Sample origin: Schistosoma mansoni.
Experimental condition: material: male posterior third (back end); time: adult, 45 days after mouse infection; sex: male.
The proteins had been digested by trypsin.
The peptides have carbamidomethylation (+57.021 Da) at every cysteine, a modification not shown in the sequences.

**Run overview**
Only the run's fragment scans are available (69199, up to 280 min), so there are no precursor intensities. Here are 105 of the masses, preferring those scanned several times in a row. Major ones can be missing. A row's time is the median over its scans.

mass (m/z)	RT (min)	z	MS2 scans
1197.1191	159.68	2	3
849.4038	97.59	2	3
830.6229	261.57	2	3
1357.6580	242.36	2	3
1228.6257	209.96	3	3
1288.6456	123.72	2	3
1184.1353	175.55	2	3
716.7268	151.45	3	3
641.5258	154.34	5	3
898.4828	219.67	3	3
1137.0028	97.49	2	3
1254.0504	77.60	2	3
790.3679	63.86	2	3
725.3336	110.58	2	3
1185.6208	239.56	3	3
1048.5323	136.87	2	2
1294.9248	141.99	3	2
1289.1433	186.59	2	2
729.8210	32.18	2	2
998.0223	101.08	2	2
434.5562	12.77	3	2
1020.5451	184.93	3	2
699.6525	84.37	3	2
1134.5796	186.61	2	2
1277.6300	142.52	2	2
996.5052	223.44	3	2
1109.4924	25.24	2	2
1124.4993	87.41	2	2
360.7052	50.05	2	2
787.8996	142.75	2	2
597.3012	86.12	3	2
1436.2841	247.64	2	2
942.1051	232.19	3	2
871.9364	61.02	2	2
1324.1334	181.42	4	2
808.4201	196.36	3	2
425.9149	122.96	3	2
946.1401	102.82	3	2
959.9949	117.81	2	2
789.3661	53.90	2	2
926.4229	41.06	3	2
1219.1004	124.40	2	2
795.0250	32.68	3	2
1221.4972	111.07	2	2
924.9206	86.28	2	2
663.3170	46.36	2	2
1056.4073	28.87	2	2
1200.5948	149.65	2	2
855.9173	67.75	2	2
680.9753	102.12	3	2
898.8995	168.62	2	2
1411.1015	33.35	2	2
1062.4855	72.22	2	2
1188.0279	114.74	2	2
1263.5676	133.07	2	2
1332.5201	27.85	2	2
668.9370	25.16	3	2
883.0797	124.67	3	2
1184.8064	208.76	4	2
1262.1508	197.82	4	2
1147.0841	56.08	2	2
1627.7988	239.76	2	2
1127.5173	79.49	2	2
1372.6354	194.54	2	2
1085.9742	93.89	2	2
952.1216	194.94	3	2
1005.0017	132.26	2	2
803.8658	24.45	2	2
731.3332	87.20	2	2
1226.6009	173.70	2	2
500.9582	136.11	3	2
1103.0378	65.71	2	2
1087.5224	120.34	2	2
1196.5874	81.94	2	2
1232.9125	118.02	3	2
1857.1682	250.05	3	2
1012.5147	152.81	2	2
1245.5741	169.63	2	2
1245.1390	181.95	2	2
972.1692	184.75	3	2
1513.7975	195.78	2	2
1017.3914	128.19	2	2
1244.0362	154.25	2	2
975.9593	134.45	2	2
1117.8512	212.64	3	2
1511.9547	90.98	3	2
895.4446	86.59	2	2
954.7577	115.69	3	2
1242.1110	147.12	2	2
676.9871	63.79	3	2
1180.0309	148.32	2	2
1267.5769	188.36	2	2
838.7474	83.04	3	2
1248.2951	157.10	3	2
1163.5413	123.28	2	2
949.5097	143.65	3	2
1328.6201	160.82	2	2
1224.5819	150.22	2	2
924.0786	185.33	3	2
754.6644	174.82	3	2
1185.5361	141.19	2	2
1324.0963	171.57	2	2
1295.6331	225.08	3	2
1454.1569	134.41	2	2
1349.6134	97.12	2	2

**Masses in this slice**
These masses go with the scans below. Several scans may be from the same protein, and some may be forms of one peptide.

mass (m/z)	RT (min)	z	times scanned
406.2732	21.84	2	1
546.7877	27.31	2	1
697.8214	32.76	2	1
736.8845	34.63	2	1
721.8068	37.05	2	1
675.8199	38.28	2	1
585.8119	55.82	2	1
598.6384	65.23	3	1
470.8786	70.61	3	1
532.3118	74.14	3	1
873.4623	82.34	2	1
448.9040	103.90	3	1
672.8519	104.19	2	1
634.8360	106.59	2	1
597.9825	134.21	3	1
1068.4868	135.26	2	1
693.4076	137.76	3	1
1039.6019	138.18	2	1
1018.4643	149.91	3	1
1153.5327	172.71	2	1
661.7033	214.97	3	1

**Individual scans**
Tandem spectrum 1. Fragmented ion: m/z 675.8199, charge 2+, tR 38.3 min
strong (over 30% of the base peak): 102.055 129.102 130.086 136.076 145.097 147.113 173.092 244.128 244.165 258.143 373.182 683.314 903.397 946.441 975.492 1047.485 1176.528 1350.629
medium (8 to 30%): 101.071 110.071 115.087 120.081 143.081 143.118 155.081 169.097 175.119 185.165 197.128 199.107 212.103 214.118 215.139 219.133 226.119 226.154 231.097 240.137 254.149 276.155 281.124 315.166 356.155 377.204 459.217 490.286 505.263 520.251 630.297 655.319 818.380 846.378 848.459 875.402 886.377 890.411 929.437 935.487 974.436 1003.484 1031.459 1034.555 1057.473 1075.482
Top candidate: RTDFYYGATEK 99%
Protein: Nuclear migration protein nudC (G4LYV3)
Explained peaks:
| m/z | ion |
|---|---|
| 147.113 | y_1 |
| 276.155 | y_2 |
| 377.204 | y_3 |
| 505.263 | y_5 |
| 373.182 | b_3 |
| 520.251 | b_4 |
| 683.314 | b_5 |
| 846.378 | b_6 |
| 903.397 | b_7 |
| 974.436 | b_8 |
| 1075.482 | b_9 |
| 129.102 | y_1-H2O |
| 130.086 | y_1-NH3 |
| 258.143 | y_2-H2O |
| 244.128 | y_5-H2O++ |
| 1176.528 | y_10-H2O |
| 356.155 | b_3-NH3 |
| 886.377 | b_7-NH3 |
| 1057.473 | b_9-H2O |
| 655.319 | a_5 |
| 818.380 | a_6 |
| 875.402 | a_7 |
| 946.441 | a_8 |
| 1047.485 | a_9 |
| 1350.629 | precursor |
| 145.097 | internal AT-CO |
| 155.081 | internal AT-H2O |
| 173.092 | internal AT |
| 231.097 | internal TE |
| 102.055 | imm E |
| 120.081 | imm F |
| 136.076 | imm Y |

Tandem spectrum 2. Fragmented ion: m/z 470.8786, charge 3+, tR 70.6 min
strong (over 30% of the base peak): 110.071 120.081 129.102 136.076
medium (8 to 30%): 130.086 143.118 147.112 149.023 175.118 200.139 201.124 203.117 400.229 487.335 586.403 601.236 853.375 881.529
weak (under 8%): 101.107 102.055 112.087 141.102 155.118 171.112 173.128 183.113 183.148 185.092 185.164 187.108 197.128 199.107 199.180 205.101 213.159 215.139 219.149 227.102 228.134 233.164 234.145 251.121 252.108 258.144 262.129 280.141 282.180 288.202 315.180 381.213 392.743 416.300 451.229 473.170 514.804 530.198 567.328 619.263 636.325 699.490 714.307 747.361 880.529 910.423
Top candidate: FMAAHPEMDFSK 90%
Protein: Nuclear migration protein nudC (G4LYV3)
Explained peaks:
| m/z | ion |
|---|---|
| 147.112 | y_1 |
| 234.145 | y_2 |
| 381.213 | y_3 |
| 853.375 | y_7 |
| 129.102 | y_1-H2O |
| 130.086 | y_1-NH3 |
| 251.121 | a_2 |
| 280.141 | internal AAH |
| 473.170 | internal PEMD |
| 101.107 | imm K |
| 102.055 | imm E |
| 110.071 | imm H |
| 120.081 | imm F |

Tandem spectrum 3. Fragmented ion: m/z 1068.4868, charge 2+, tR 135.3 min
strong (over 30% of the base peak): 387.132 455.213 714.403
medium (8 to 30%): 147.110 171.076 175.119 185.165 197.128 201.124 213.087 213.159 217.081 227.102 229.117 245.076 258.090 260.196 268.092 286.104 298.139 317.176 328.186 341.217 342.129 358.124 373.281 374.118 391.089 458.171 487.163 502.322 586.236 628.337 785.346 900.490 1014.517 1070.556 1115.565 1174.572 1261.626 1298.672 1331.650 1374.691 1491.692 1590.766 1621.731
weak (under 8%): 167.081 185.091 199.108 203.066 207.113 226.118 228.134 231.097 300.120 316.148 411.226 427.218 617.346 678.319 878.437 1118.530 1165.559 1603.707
Top candidate: VLDSTECTDTNWPDELIK 90%
Protein: Eukaryotic translation initiation factor 3 subunit M (A0A5K4F9L7)
Explained peaks:
| m/z | ion |
|---|---|
| 147.110 | y_1 |
| 260.196 | y_2 |
| 373.281 | y_3 |
| 502.322 | y_4 |
| 617.346 | y_5 |
| 714.403 | y_6 |
| 900.490 | y_7 |
| 1014.517 | y_8 |
| 1115.565 | y_9 |
| 1331.650 | y_11 |
| 1491.692 | y_12 |
| 213.159 | b_2 |
| 328.186 | b_3 |
| 1603.707 | y_13-NH3 |
| 185.165 | a_2 |
| 298.139 | internal LDS-H2O |
| 316.148 | internal LDS |
| 342.129 | internal PDE |
| 455.213 | internal PDEL |

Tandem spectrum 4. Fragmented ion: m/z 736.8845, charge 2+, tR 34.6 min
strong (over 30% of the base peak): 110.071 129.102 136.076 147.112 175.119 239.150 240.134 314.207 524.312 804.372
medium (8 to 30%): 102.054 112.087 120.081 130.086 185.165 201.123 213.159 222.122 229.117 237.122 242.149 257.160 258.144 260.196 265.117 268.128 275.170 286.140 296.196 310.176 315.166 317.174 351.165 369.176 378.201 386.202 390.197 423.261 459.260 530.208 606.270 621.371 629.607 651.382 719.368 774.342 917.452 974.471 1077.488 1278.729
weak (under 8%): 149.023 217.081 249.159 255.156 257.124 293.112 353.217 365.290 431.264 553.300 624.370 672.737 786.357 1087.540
Top candidate: QKELGLPTSEDQK 99%
Protein: Nuclear migration protein nudC (G4LYV3)
Explained peaks:
| m/z | ion |
|---|---|
| 147.112 | y_1 |
| 275.170 | y_2 |
| 390.197 | y_3 |
| 606.270 | y_5 |
| 804.372 | y_7 |
| 917.452 | y_8 |
| 974.471 | y_9 |
| 257.160 | b_2 |
| 386.202 | b_3 |
| 129.102 | y_1-H2O |
| 130.086 | y_1-NH3 |
| 258.144 | y_2-NH3 |
| 786.357 | y_7-H2O |
| 239.150 | b_2-H2O |
| 240.134 | b_2-NH3 |
| 369.176 | b_3-NH3 |
| 651.382 | b_6-H2O |
| 268.128 | internal PTS-H2O |
| 286.140 | internal PTS |
| 530.208 | internal PTSED |
| 102.054 | imm E |

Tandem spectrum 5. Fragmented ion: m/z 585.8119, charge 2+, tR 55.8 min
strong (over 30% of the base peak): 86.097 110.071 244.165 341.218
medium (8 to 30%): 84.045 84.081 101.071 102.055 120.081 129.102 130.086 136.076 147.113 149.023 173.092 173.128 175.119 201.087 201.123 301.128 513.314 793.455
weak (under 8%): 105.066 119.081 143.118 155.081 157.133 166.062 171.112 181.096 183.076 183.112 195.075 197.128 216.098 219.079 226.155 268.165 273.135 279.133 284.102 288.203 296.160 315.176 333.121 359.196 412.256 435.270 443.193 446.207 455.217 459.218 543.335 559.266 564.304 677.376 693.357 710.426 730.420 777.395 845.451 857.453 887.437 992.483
Top candidate: EAIM[+15.9949]ANLAPPK 99%
Protein: Nuclear migration protein nudC (G4LYV3)
Explained peaks:
| m/z | ion |
|---|---|
| 147.113 | y_1 |
| 244.165 | y_2 |
| 341.218 | y_3 |
| 412.256 | y_4 |
| 857.453 | y_8 |
| 201.087 | b_2 |
| 129.102 | y_1-H2O |
| 130.086 | y_1-NH3 |
| 226.155 | y_2-H2O |
| 793.455 | y_8-CH4SO |
| 183.076 | b_2-H2O |
| 296.160 | b_3-H2O |
| 443.193 | b_4-H2O |
| 102.055 | a_1 |
| 173.092 | a_2 |
| 219.079 | internal M[+15.9949]A |
| 333.121 | internal M[+15.9949]AN |
| 446.207 | internal IM[+15.9949]AN |
| 84.045 | imm E-H2O |
| 84.081 | imm K-NH3 |
| 86.097 | imm L/I |

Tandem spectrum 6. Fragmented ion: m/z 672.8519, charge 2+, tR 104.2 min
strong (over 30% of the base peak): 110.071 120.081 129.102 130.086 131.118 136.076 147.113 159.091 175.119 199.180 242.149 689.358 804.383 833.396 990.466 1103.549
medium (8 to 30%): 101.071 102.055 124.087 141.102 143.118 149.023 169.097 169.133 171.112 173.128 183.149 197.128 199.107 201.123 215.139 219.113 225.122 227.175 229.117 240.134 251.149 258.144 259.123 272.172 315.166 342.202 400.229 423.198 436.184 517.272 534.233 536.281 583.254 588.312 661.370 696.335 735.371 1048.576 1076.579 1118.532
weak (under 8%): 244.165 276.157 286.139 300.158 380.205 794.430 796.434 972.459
Top candidate: LIDAVHLFCEK 99%
Protein: Eukaryotic translation initiation factor 3 subunit M (A0A5K4F9L7)
Explained peaks:
| m/z | ion |
|---|---|
| 147.113 | y_1 |
| 276.157 | y_2 |
| 436.184 | y_3 |
| 583.254 | y_4 |
| 696.335 | y_5 |
| 833.396 | y_6 |
| 1118.532 | y_9 |
| 227.175 | b_2 |
| 342.202 | b_3 |
| 129.102 | y_1-H2O |
| 130.086 | y_1-NH3 |
| 258.144 | y_2-H2O |
| 199.180 | a_2 |
| 286.139 | internal DAV |
| 423.198 | internal DAVH |
| 102.055 | imm E |
| 110.071 | imm H |
| 120.081 | imm F |

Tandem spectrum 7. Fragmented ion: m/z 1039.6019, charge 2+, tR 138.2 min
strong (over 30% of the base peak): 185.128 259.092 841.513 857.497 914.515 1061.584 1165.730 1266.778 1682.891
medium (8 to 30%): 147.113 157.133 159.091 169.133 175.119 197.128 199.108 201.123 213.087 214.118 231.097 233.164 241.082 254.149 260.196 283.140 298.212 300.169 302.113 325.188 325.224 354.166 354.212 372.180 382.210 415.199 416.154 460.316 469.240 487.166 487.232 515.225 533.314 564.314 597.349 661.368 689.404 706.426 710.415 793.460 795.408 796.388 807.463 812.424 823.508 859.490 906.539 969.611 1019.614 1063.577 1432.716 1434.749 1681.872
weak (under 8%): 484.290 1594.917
Top candidate: ALIWDNVTPVKPANVSIIK 99%
Protein: Tegumental antigen (SmTAL12, G4VR24)
Explained peaks:
| m/z | ion |
|---|---|
| 147.113 | y_1 |
| 260.196 | y_2 |
| 460.316 | y_4 |
| 841.513 | y_8 |
| 969.611 | y_9 |
| 1165.730 | y_11 |
| 1266.778 | y_12 |
| 1594.917 | y_15 |
| 185.128 | b_2 |
| 298.212 | b_3 |
| 484.290 | b_4 |
| 812.424 | b_7 |
| 823.508 | y_8-H2O |
| 795.408 | b_7-NH3 |
| 157.133 | a_2 |
| 283.140 | internal PAN |
| 325.224 | internal PVK |
| 382.210 | internal PANV |
| 415.199 | internal IWD |
| 416.154 | internal WDN |
| 469.240 | internal PANVS |
| 515.225 | internal WDNV |
| 159.091 | imm W |

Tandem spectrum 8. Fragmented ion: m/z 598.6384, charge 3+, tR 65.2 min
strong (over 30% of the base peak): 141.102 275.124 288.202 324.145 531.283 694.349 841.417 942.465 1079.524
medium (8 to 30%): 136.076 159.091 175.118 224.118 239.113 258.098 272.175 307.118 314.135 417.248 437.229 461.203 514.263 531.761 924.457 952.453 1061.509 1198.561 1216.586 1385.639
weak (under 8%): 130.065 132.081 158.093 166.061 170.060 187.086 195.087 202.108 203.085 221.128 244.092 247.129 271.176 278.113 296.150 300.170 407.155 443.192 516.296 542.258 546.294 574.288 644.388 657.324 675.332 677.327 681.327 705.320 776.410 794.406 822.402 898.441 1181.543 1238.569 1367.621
Top candidate: VDYLRLLDEMEELR 90%
Protein: Pericentrin, putative (A0A5K4F3S4)
Explained peaks:
| m/z | ion |
|---|---|
| 175.118 | y_1 |
| 288.202 | y_2 |
| 417.248 | y_3 |
| 546.294 | y_4 |
| 677.327 | y_5 |
| 461.203 | y_7++ |
| 574.288 | y_9++ |
| 158.093 | y_1-NH3 |
| 271.176 | y_2-NH3 |
| 136.076 | imm Y |

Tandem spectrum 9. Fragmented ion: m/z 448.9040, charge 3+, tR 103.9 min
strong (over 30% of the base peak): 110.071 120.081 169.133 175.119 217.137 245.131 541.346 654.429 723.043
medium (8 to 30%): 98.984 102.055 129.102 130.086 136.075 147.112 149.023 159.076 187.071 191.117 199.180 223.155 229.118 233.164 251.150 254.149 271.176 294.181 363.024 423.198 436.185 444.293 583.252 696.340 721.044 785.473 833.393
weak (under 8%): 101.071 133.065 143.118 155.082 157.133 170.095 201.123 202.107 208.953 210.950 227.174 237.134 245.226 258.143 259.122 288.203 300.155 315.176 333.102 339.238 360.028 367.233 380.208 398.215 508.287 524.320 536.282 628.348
The same neutral mass as scan 6, in a different charge state and at about the same time. Shared peaks include that scan's b_2, y_1, y_3, y_4, y_5 and y_6.
Top candidate: LIDAVHLFCEK 99%
Protein: Eukaryotic translation initiation factor 3 subunit M (A0A5K4F9L7)
Explained peaks:
| m/z | ion |
|---|---|
| 147.112 | y_1 |
| 436.185 | y_3 |
| 583.252 | y_4 |
| 696.340 | y_5 |
| 833.393 | y_6 |
| 227.174 | b_2 |
| 129.102 | y_1-H2O |
| 130.086 | y_1-NH3 |
| 258.143 | y_2-H2O |
| 199.180 | a_2 |
| 300.155 | internal IDA |
| 398.215 | internal HLF |
| 423.198 | internal DAVH |
| 102.055 | imm E |
| 110.071 | imm H |
| 120.081 | imm F |
Likely co-fragmented peptide: LMLPGVLR/2 at m/z 449.78, with y_1 175.119, b_2 245.131, y_2 288.203, y_4 444.293, y_5 541.346, y_6 654.429, y_7 785.473

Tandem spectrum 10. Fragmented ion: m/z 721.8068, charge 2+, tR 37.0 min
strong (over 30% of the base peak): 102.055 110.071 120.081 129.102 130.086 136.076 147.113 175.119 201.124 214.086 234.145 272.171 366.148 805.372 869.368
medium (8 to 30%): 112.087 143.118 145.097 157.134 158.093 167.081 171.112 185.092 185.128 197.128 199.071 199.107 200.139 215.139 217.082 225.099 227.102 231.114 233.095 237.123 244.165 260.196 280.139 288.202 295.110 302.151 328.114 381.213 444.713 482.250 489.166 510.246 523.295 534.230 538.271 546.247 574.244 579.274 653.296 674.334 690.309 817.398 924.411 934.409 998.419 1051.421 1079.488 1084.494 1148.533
Against scan 2, the neutral mass is about 31.99 Da heavier. The peaks in common include scan 2's y_1, y_2 and y_3.
Top candidate: FM[+15.9949]AAHPEM[+15.9949]DFSK 99%
Protein: Nuclear migration protein nudC (G4LYV3)
Explained peaks:
| m/z | ion |
|---|---|
| 147.113 | y_1 |
| 234.145 | y_2 |
| 381.213 | y_3 |
| 869.368 | y_7 |
| 295.110 | b_2 |
| 366.148 | b_3 |
| 574.244 | b_5 |
| 129.102 | y_1-H2O |
| 130.086 | y_1-NH3 |
| 579.274 | y_5-CH4SO |
| 805.372 | y_7-CH4SO |
| 231.114 | b_2-CH4SO |
| 302.151 | b_3-CH4SO |
| 510.246 | b_5-CH4SO |
| 546.247 | a_5 |
| 280.139 | internal AAH |
| 489.166 | internal PEM[+15.9949]D |
| 102.055 | imm E |
| 110.071 | imm H |
| 120.081 | imm F |

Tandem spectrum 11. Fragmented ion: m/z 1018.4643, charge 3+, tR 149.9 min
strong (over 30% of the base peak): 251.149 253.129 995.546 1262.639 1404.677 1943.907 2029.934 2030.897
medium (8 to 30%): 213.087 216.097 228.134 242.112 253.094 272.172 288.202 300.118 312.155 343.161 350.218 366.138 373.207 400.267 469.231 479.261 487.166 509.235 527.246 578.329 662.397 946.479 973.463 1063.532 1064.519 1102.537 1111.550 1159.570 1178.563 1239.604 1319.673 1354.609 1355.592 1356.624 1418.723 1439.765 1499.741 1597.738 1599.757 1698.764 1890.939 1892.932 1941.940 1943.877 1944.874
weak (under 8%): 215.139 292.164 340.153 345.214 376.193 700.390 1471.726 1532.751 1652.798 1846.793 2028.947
Top candidate: no peptide assigned

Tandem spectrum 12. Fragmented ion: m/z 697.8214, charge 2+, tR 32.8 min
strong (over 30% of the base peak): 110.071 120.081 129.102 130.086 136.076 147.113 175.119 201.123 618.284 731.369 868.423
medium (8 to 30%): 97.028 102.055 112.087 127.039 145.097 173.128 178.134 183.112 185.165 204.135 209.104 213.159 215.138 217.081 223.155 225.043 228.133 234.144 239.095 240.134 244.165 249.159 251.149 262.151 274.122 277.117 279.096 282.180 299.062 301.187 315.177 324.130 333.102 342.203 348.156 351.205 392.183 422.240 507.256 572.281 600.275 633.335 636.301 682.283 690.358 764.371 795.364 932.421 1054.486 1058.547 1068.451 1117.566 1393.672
Top candidate: LYDAHISM[+15.9949]GESR 99%
Protein: Eukaryotic translation initiation factor 3 subunit M (A0A5K4F9L7)
Explained peaks:
| m/z | ion |
|---|---|
| 175.119 | y_1 |
| 262.151 | y_2 |
| 682.283 | y_6 |
| 795.364 | y_7 |
| 932.421 | y_8 |
| 392.183 | b_3 |
| 600.275 | b_5 |
| 618.284 | y_6-CH4SO |
| 731.369 | y_7-CH4SO |
| 868.423 | y_8-CH4SO |
| 1054.486 | y_10-CH4SO |
| 249.159 | a_2 |
| 572.281 | a_5 |
| 324.130 | internal DAH |
| 348.156 | internal ISM[+15.9949] |
| 102.055 | imm E |
| 110.071 | imm H |
| 112.087 | imm R-NH3 |
| 136.076 | imm Y |

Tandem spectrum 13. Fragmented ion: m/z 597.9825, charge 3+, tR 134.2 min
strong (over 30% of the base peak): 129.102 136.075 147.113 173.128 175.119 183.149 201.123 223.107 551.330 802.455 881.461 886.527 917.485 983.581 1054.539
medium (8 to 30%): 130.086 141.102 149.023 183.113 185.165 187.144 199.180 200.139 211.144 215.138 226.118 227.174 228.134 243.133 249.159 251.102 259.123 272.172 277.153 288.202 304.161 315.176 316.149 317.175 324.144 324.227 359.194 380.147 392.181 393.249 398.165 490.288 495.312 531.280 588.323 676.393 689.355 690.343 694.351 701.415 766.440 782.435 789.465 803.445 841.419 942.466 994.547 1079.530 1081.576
Top candidate: PQWVNLHDTLVQWR 99%
Protein: Eukaryotic translation initiation factor 3 subunit M (A0A5K4F9L7)
Explained peaks:
| m/z | ion |
|---|---|
| 175.119 | y_1 |
| 588.323 | y_4 |
| 802.455 | y_6 |
| 917.485 | y_7 |
| 1054.539 | y_8 |
| 226.118 | b_2 |

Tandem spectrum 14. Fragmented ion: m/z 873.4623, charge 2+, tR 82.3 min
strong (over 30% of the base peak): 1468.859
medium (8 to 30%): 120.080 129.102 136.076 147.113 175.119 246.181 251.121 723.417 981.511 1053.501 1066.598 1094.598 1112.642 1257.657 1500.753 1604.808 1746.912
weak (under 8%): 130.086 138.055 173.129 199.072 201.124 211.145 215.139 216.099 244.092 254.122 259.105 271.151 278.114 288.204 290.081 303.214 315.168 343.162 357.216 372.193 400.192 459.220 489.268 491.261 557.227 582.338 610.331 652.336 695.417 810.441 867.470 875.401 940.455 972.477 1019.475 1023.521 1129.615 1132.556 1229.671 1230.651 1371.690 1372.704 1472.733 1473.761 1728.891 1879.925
Top candidate: NREPILSGNLYNEVK 99%
Protein: Nuclear migration protein nudC (G4LYV3)
Explained peaks:
| m/z | ion |
|---|---|
| 147.113 | y_1 |
| 246.181 | y_2 |
| 489.268 | y_4 |
| 652.336 | y_5 |
| 1023.521 | y_9 |
| 271.151 | b_2 |
| 400.192 | b_3 |
| 610.331 | b_5 |
| 723.417 | b_6 |
| 810.441 | b_7 |
| 867.470 | b_8 |
| 981.511 | b_9 |
| 491.261 | b_9++ |
| 1094.598 | b_10 |
| 1257.657 | b_11 |
| 1371.690 | b_12 |
| 1500.753 | b_13 |
| 129.102 | y_1-H2O |
| 130.086 | y_1-NH3 |
| 357.216 | y_3-H2O |
| 254.122 | b_2-NH3 |
| 372.193 | a_3 |
| 582.338 | a_5 |
| 695.417 | a_6 |
| 1066.598 | a_10 |
| 1229.671 | a_11 |
| 259.105 | internal SGN |
| 343.162 | internal NEV |
| 136.076 | imm Y |
| 1372.704 | b_12 iso1 |

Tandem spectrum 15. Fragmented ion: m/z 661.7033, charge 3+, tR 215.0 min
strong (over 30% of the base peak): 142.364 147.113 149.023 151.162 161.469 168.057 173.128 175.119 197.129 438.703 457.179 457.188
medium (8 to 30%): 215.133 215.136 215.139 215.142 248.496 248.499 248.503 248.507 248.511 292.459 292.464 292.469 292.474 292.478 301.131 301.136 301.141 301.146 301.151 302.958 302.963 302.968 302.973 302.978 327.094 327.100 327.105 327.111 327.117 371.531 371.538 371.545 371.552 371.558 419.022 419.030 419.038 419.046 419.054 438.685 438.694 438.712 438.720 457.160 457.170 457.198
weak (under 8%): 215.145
Top candidate: not identified

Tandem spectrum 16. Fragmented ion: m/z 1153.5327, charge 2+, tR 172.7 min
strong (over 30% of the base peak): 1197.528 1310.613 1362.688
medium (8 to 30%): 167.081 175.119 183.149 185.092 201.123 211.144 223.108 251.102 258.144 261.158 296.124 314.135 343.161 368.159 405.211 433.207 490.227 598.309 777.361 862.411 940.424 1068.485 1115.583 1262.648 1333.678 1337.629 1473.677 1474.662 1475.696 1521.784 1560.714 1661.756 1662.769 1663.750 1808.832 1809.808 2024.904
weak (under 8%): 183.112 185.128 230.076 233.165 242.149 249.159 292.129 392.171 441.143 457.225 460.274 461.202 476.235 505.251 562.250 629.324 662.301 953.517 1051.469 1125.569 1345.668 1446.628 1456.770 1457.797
Top candidate: LAPSEFTSYLEQYGNTICGR 90%
Protein: Protein MEMO1 (A0A3Q0KTB5)
Explained peaks:
| m/z | ion |
|---|---|
| 175.119 | y_1 |
| 392.171 | y_3 |
| 505.251 | y_4 |
| 777.361 | y_7 |
| 940.424 | y_8 |
| 1068.485 | y_9 |
| 1197.528 | y_10 |
| 1310.613 | y_11 |
| 1473.677 | y_12 |
| 1560.714 | y_13 |
| 1661.756 | y_14 |
| 1808.832 | y_15 |
| 2024.904 | y_17 |
| 185.128 | b_2 |
| 1051.469 | y_9-NH3 |
| 296.124 | internal PSE-H2O |
| 314.135 | internal PSE |
| 461.202 | internal PSEF |
| 562.250 | internal PSEFT |
| 1662.769 | y_14 iso1 |

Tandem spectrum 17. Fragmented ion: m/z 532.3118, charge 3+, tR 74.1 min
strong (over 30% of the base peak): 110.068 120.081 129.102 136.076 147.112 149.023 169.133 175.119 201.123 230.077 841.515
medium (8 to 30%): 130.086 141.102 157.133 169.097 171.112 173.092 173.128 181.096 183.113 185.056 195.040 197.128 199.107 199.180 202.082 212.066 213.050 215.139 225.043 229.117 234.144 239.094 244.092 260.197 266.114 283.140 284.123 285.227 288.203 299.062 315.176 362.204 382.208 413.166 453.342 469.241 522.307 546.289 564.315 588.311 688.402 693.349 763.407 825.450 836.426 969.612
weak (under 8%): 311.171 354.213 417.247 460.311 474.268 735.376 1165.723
Compared with scan 7, the neutral mass is about 483.28 Da lighter. The peaks in common include that scan's y_1, y_2, y_4, y_8, y_9 and y_11.
Top candidate: DNVTPVKPANVSIIK 99%
Protein: Tegumental antigen (SmTAL12, G4VR24)
Explained peaks:
| m/z | ion |
|---|---|
| 147.112 | y_1 |
| 260.197 | y_2 |
| 460.311 | y_4 |
| 841.515 | y_8 |
| 969.612 | y_9 |
| 1165.723 | y_11 |
| 230.077 | b_2 |
| 129.102 | y_1-H2O |
| 130.086 | y_1-NH3 |
| 212.066 | b_2-H2O |
| 213.050 | b_2-NH3 |
| 413.166 | b_4-NH3 |
| 202.082 | a_2 |
| 283.140 | internal PAN |
| 382.208 | internal PANV |
| 469.241 | internal PANVS |

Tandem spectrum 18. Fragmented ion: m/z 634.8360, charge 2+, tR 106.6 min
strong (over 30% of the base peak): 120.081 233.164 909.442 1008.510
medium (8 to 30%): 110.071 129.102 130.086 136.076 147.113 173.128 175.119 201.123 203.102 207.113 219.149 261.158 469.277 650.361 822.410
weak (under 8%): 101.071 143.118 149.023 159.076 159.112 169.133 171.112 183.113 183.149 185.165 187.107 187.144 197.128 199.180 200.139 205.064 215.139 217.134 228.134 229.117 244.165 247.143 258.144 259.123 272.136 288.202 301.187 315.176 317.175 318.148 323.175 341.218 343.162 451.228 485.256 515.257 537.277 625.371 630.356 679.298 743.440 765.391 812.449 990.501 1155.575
Top candidate: IFVSGDLNTFR 99%
Protein: Eukaryotic translation initiation factor 3 subunit M (A0A5K4F9L7)
Explained peaks:
| m/z | ion |
|---|---|
| 175.119 | y_1 |
| 537.277 | y_4 |
| 650.361 | y_5 |
| 765.391 | y_6 |
| 822.410 | y_7 |
| 909.442 | y_8 |
| 1008.510 | y_9 |
| 1155.575 | y_10 |
| 261.158 | b_2 |
| 990.501 | y_9-H2O |
| 233.164 | a_2 |
| 159.112 | internal VS-CO |
| 187.107 | internal VS |
| 200.139 | internal LN-CO |
| 201.123 | internal DL-CO |
| 219.149 | internal FV-CO |
| 228.134 | internal LN |
| 229.117 | internal DL |
| 247.143 | internal FV |
| 343.162 | internal DLN |
| 120.081 | imm F |

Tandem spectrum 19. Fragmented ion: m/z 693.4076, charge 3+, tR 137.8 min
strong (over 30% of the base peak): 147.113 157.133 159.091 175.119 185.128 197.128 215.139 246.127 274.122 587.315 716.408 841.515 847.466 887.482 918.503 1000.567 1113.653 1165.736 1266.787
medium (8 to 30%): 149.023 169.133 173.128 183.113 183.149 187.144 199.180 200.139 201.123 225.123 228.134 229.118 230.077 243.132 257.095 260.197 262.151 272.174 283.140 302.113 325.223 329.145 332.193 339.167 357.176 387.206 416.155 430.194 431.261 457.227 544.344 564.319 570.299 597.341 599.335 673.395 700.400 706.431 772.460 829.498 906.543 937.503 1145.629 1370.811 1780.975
Same neutral mass as scan 7, at another charge and at about the same time. The peaks in common include that scan's b_2, y_1, y_2, y_8, y_11 and y_12.
Top candidate: ALIWDNVTPVKPANVSIIK 90%
Protein: Tegumental antigen (SmTAL12, G4VR24)
Explained peaks:
| m/z | ion |
|---|---|
| 147.113 | y_1 |
| 260.197 | y_2 |
| 187.144 | y_3++ |
| 841.515 | y_8 |
| 1165.736 | y_11 |
| 1266.787 | y_12 |
| 185.128 | b_2 |
| 157.133 | a_2 |
| 283.140 | internal PAN |
| 325.223 | internal PVK |
| 329.145 | internal DNV |
| 416.155 | internal WDN |
| 430.194 | internal DNVT |
| 159.091 | imm W |
Likely co-fragmented peptide: ICILDVELQGVK/2 at m/z 693.89, with b_2 274.122, b_3 387.206, y_4 431.261, y_5 544.344, y_7 772.460, y_8 887.482, y_9 1000.567, y_10 1113.653

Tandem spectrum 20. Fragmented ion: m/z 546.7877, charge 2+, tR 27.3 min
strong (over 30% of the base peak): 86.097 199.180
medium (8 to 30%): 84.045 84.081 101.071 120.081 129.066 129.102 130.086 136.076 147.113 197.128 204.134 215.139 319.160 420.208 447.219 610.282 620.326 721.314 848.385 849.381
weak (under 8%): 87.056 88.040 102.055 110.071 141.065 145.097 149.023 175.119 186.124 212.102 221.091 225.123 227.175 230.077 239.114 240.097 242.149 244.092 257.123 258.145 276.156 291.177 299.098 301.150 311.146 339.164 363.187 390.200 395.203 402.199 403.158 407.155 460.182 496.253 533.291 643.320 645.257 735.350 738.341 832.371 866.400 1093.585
Top candidate: LIQQYGADGK 99%
Protein: Tegumental antigen (SmTAL12, G4VR24)
Explained peaks:
| m/z | ion |
|---|---|
| 147.113 | y_1 |
| 204.134 | y_2 |
| 319.160 | y_3 |
| 390.200 | y_4 |
| 447.219 | y_5 |
| 610.282 | y_6 |
| 738.341 | y_7 |
| 866.400 | y_8 |
| 227.175 | b_2 |
| 129.102 | y_1-H2O |
| 130.086 | y_1-NH3 |
| 186.124 | y_2-H2O |
| 301.150 | y_3-H2O |
| 721.314 | y_7-NH3 |
| 848.385 | y_8-H2O |
| 849.381 | y_8-NH3 |
| 199.180 | a_2 |
| 129.066 | internal GA |
| 221.091 | internal YG |
| 242.149 | internal IQ |
| 244.092 | internal GAD |
| 257.123 | internal QQ |
| 407.155 | internal YGAD |
| 84.045 | imm Q-NH3 |
| 84.081 | imm K-NH3 |
| 86.097 | imm L/I |
| 88.040 | imm D |
| 101.071 | imm Q |
| 136.076 | imm Y |
Likely co-fragmented peptide: ELNDSLGSEK/2 at m/z 546.26, with y_2 276.156, y_3 363.187, y_4 420.208, y_5 533.291, y_6 620.326, y_7 735.350

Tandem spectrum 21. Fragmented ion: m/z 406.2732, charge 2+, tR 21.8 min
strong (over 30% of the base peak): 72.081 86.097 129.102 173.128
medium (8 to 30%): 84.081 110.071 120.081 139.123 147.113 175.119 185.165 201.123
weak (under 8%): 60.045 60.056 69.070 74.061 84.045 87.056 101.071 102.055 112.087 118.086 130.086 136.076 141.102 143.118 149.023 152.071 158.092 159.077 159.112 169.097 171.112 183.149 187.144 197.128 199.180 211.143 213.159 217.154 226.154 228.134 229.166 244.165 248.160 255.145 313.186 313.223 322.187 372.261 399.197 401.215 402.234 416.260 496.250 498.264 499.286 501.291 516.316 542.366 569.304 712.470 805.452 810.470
Top candidate: VGLGIKPK 75%; else anything else 25%
Protein: Ribulose-phosphate 3-epimerase (G4VE51), if the peptide is right
Explained peaks:
| m/z | ion |
|---|---|
| 147.113 | y_1 |
| 244.165 | y_2 |
| 372.261 | y_3 |
| 542.366 | y_5 |
| 712.470 | y_7 |
| 130.086 | y_1-NH3 |
| 226.154 | y_2-H2O |
| 129.102 | a_2 |
| 143.118 | internal GL-CO |
| 171.112 | internal GL |
| 228.134 | internal GLG |
| 72.081 | imm V |
| 84.081 | imm K-NH3 |
| 86.097 | imm L/I |

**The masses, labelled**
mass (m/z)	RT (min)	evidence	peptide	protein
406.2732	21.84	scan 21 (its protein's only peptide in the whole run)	VGLGIKPK (uncertain)	Ribulose-phosphate 3-epimerase (G4VE51), if the peptide is right (rests on one peptide)
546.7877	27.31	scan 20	LIQQYGADGK	SmTAL12
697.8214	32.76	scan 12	LYDAHISM[+15.9949]GESR	Eukaryotic translation initiation factor 3 subunit M (A0A5K4F9L7)
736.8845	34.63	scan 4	QKELGLPTSEDQK	Nuclear migration protein nudC (G4LYV3)
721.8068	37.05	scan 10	FM[+15.9949]AAHPEM[+15.9949]DFSK	Nuclear migration protein nudC (G4LYV3)
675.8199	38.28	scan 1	RTDFYYGATEK	Nuclear migration protein nudC (G4LYV3)
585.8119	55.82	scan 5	EAIM[+15.9949]ANLAPPK	Nuclear migration protein nudC (G4LYV3)
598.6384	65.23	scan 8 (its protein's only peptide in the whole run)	VDYLRLLDEMEELR	Pericentrin, putative (A0A5K4F3S4) (rests on one peptide)
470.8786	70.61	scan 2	FMAAHPEMDFSK	Nuclear migration protein nudC (G4LYV3)
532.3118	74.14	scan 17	DNVTPVKPANVSIIK	SmTAL12
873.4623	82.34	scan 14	NREPILSGNLYNEVK	Nuclear migration protein nudC (G4LYV3)
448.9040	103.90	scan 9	LIDAVHLFCEK	Eukaryotic translation initiation factor 3 subunit M (A0A5K4F9L7)
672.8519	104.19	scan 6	LIDAVHLFCEK	Eukaryotic translation initiation factor 3 subunit M (A0A5K4F9L7)
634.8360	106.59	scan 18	IFVSGDLNTFR	Eukaryotic translation initiation factor 3 subunit M (A0A5K4F9L7)
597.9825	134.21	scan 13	PQWVNLHDTLVQWR	Eukaryotic translation initiation factor 3 subunit M (A0A5K4F9L7)
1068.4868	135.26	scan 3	VLDSTECTDTNWPDELIK	Eukaryotic translation initiation factor 3 subunit M (A0A5K4F9L7)
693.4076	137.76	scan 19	ALIWDNVTPVKPANVSIIK	SmTAL12
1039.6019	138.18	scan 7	ALIWDNVTPVKPANVSIIK	SmTAL12
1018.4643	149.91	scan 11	no label	-
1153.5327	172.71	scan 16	LAPSEFTSYLEQYGNTICGR	Protein MEMO1 (A0A3Q0KTB5)
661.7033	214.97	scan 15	no label	-

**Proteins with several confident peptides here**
- Scans 1, 2, 4, 5, 10 and 14: 5 peptides of Nuclear migration protein nudC (G4LYV3). These scans cover residues 32-42, 87-97, 207-221, 290-302 and 310-321 of its 325 residues.
- Scans 3, 6, 9, 12, 13 and 18: 5 peptides of Eukaryotic translation initiation factor 3 subunit M (A0A5K4F9L7). These scans cover residues 29-46, 84-94, 175-186, 250-260 and 352-365 of its 384 residues.
- Scans 7, 17, 19 and 20: 3 peptides of Tegumental antigen (SmTAL12, G4VR24). These scans cover residues 77-95 and 113-122 of its 186 residues.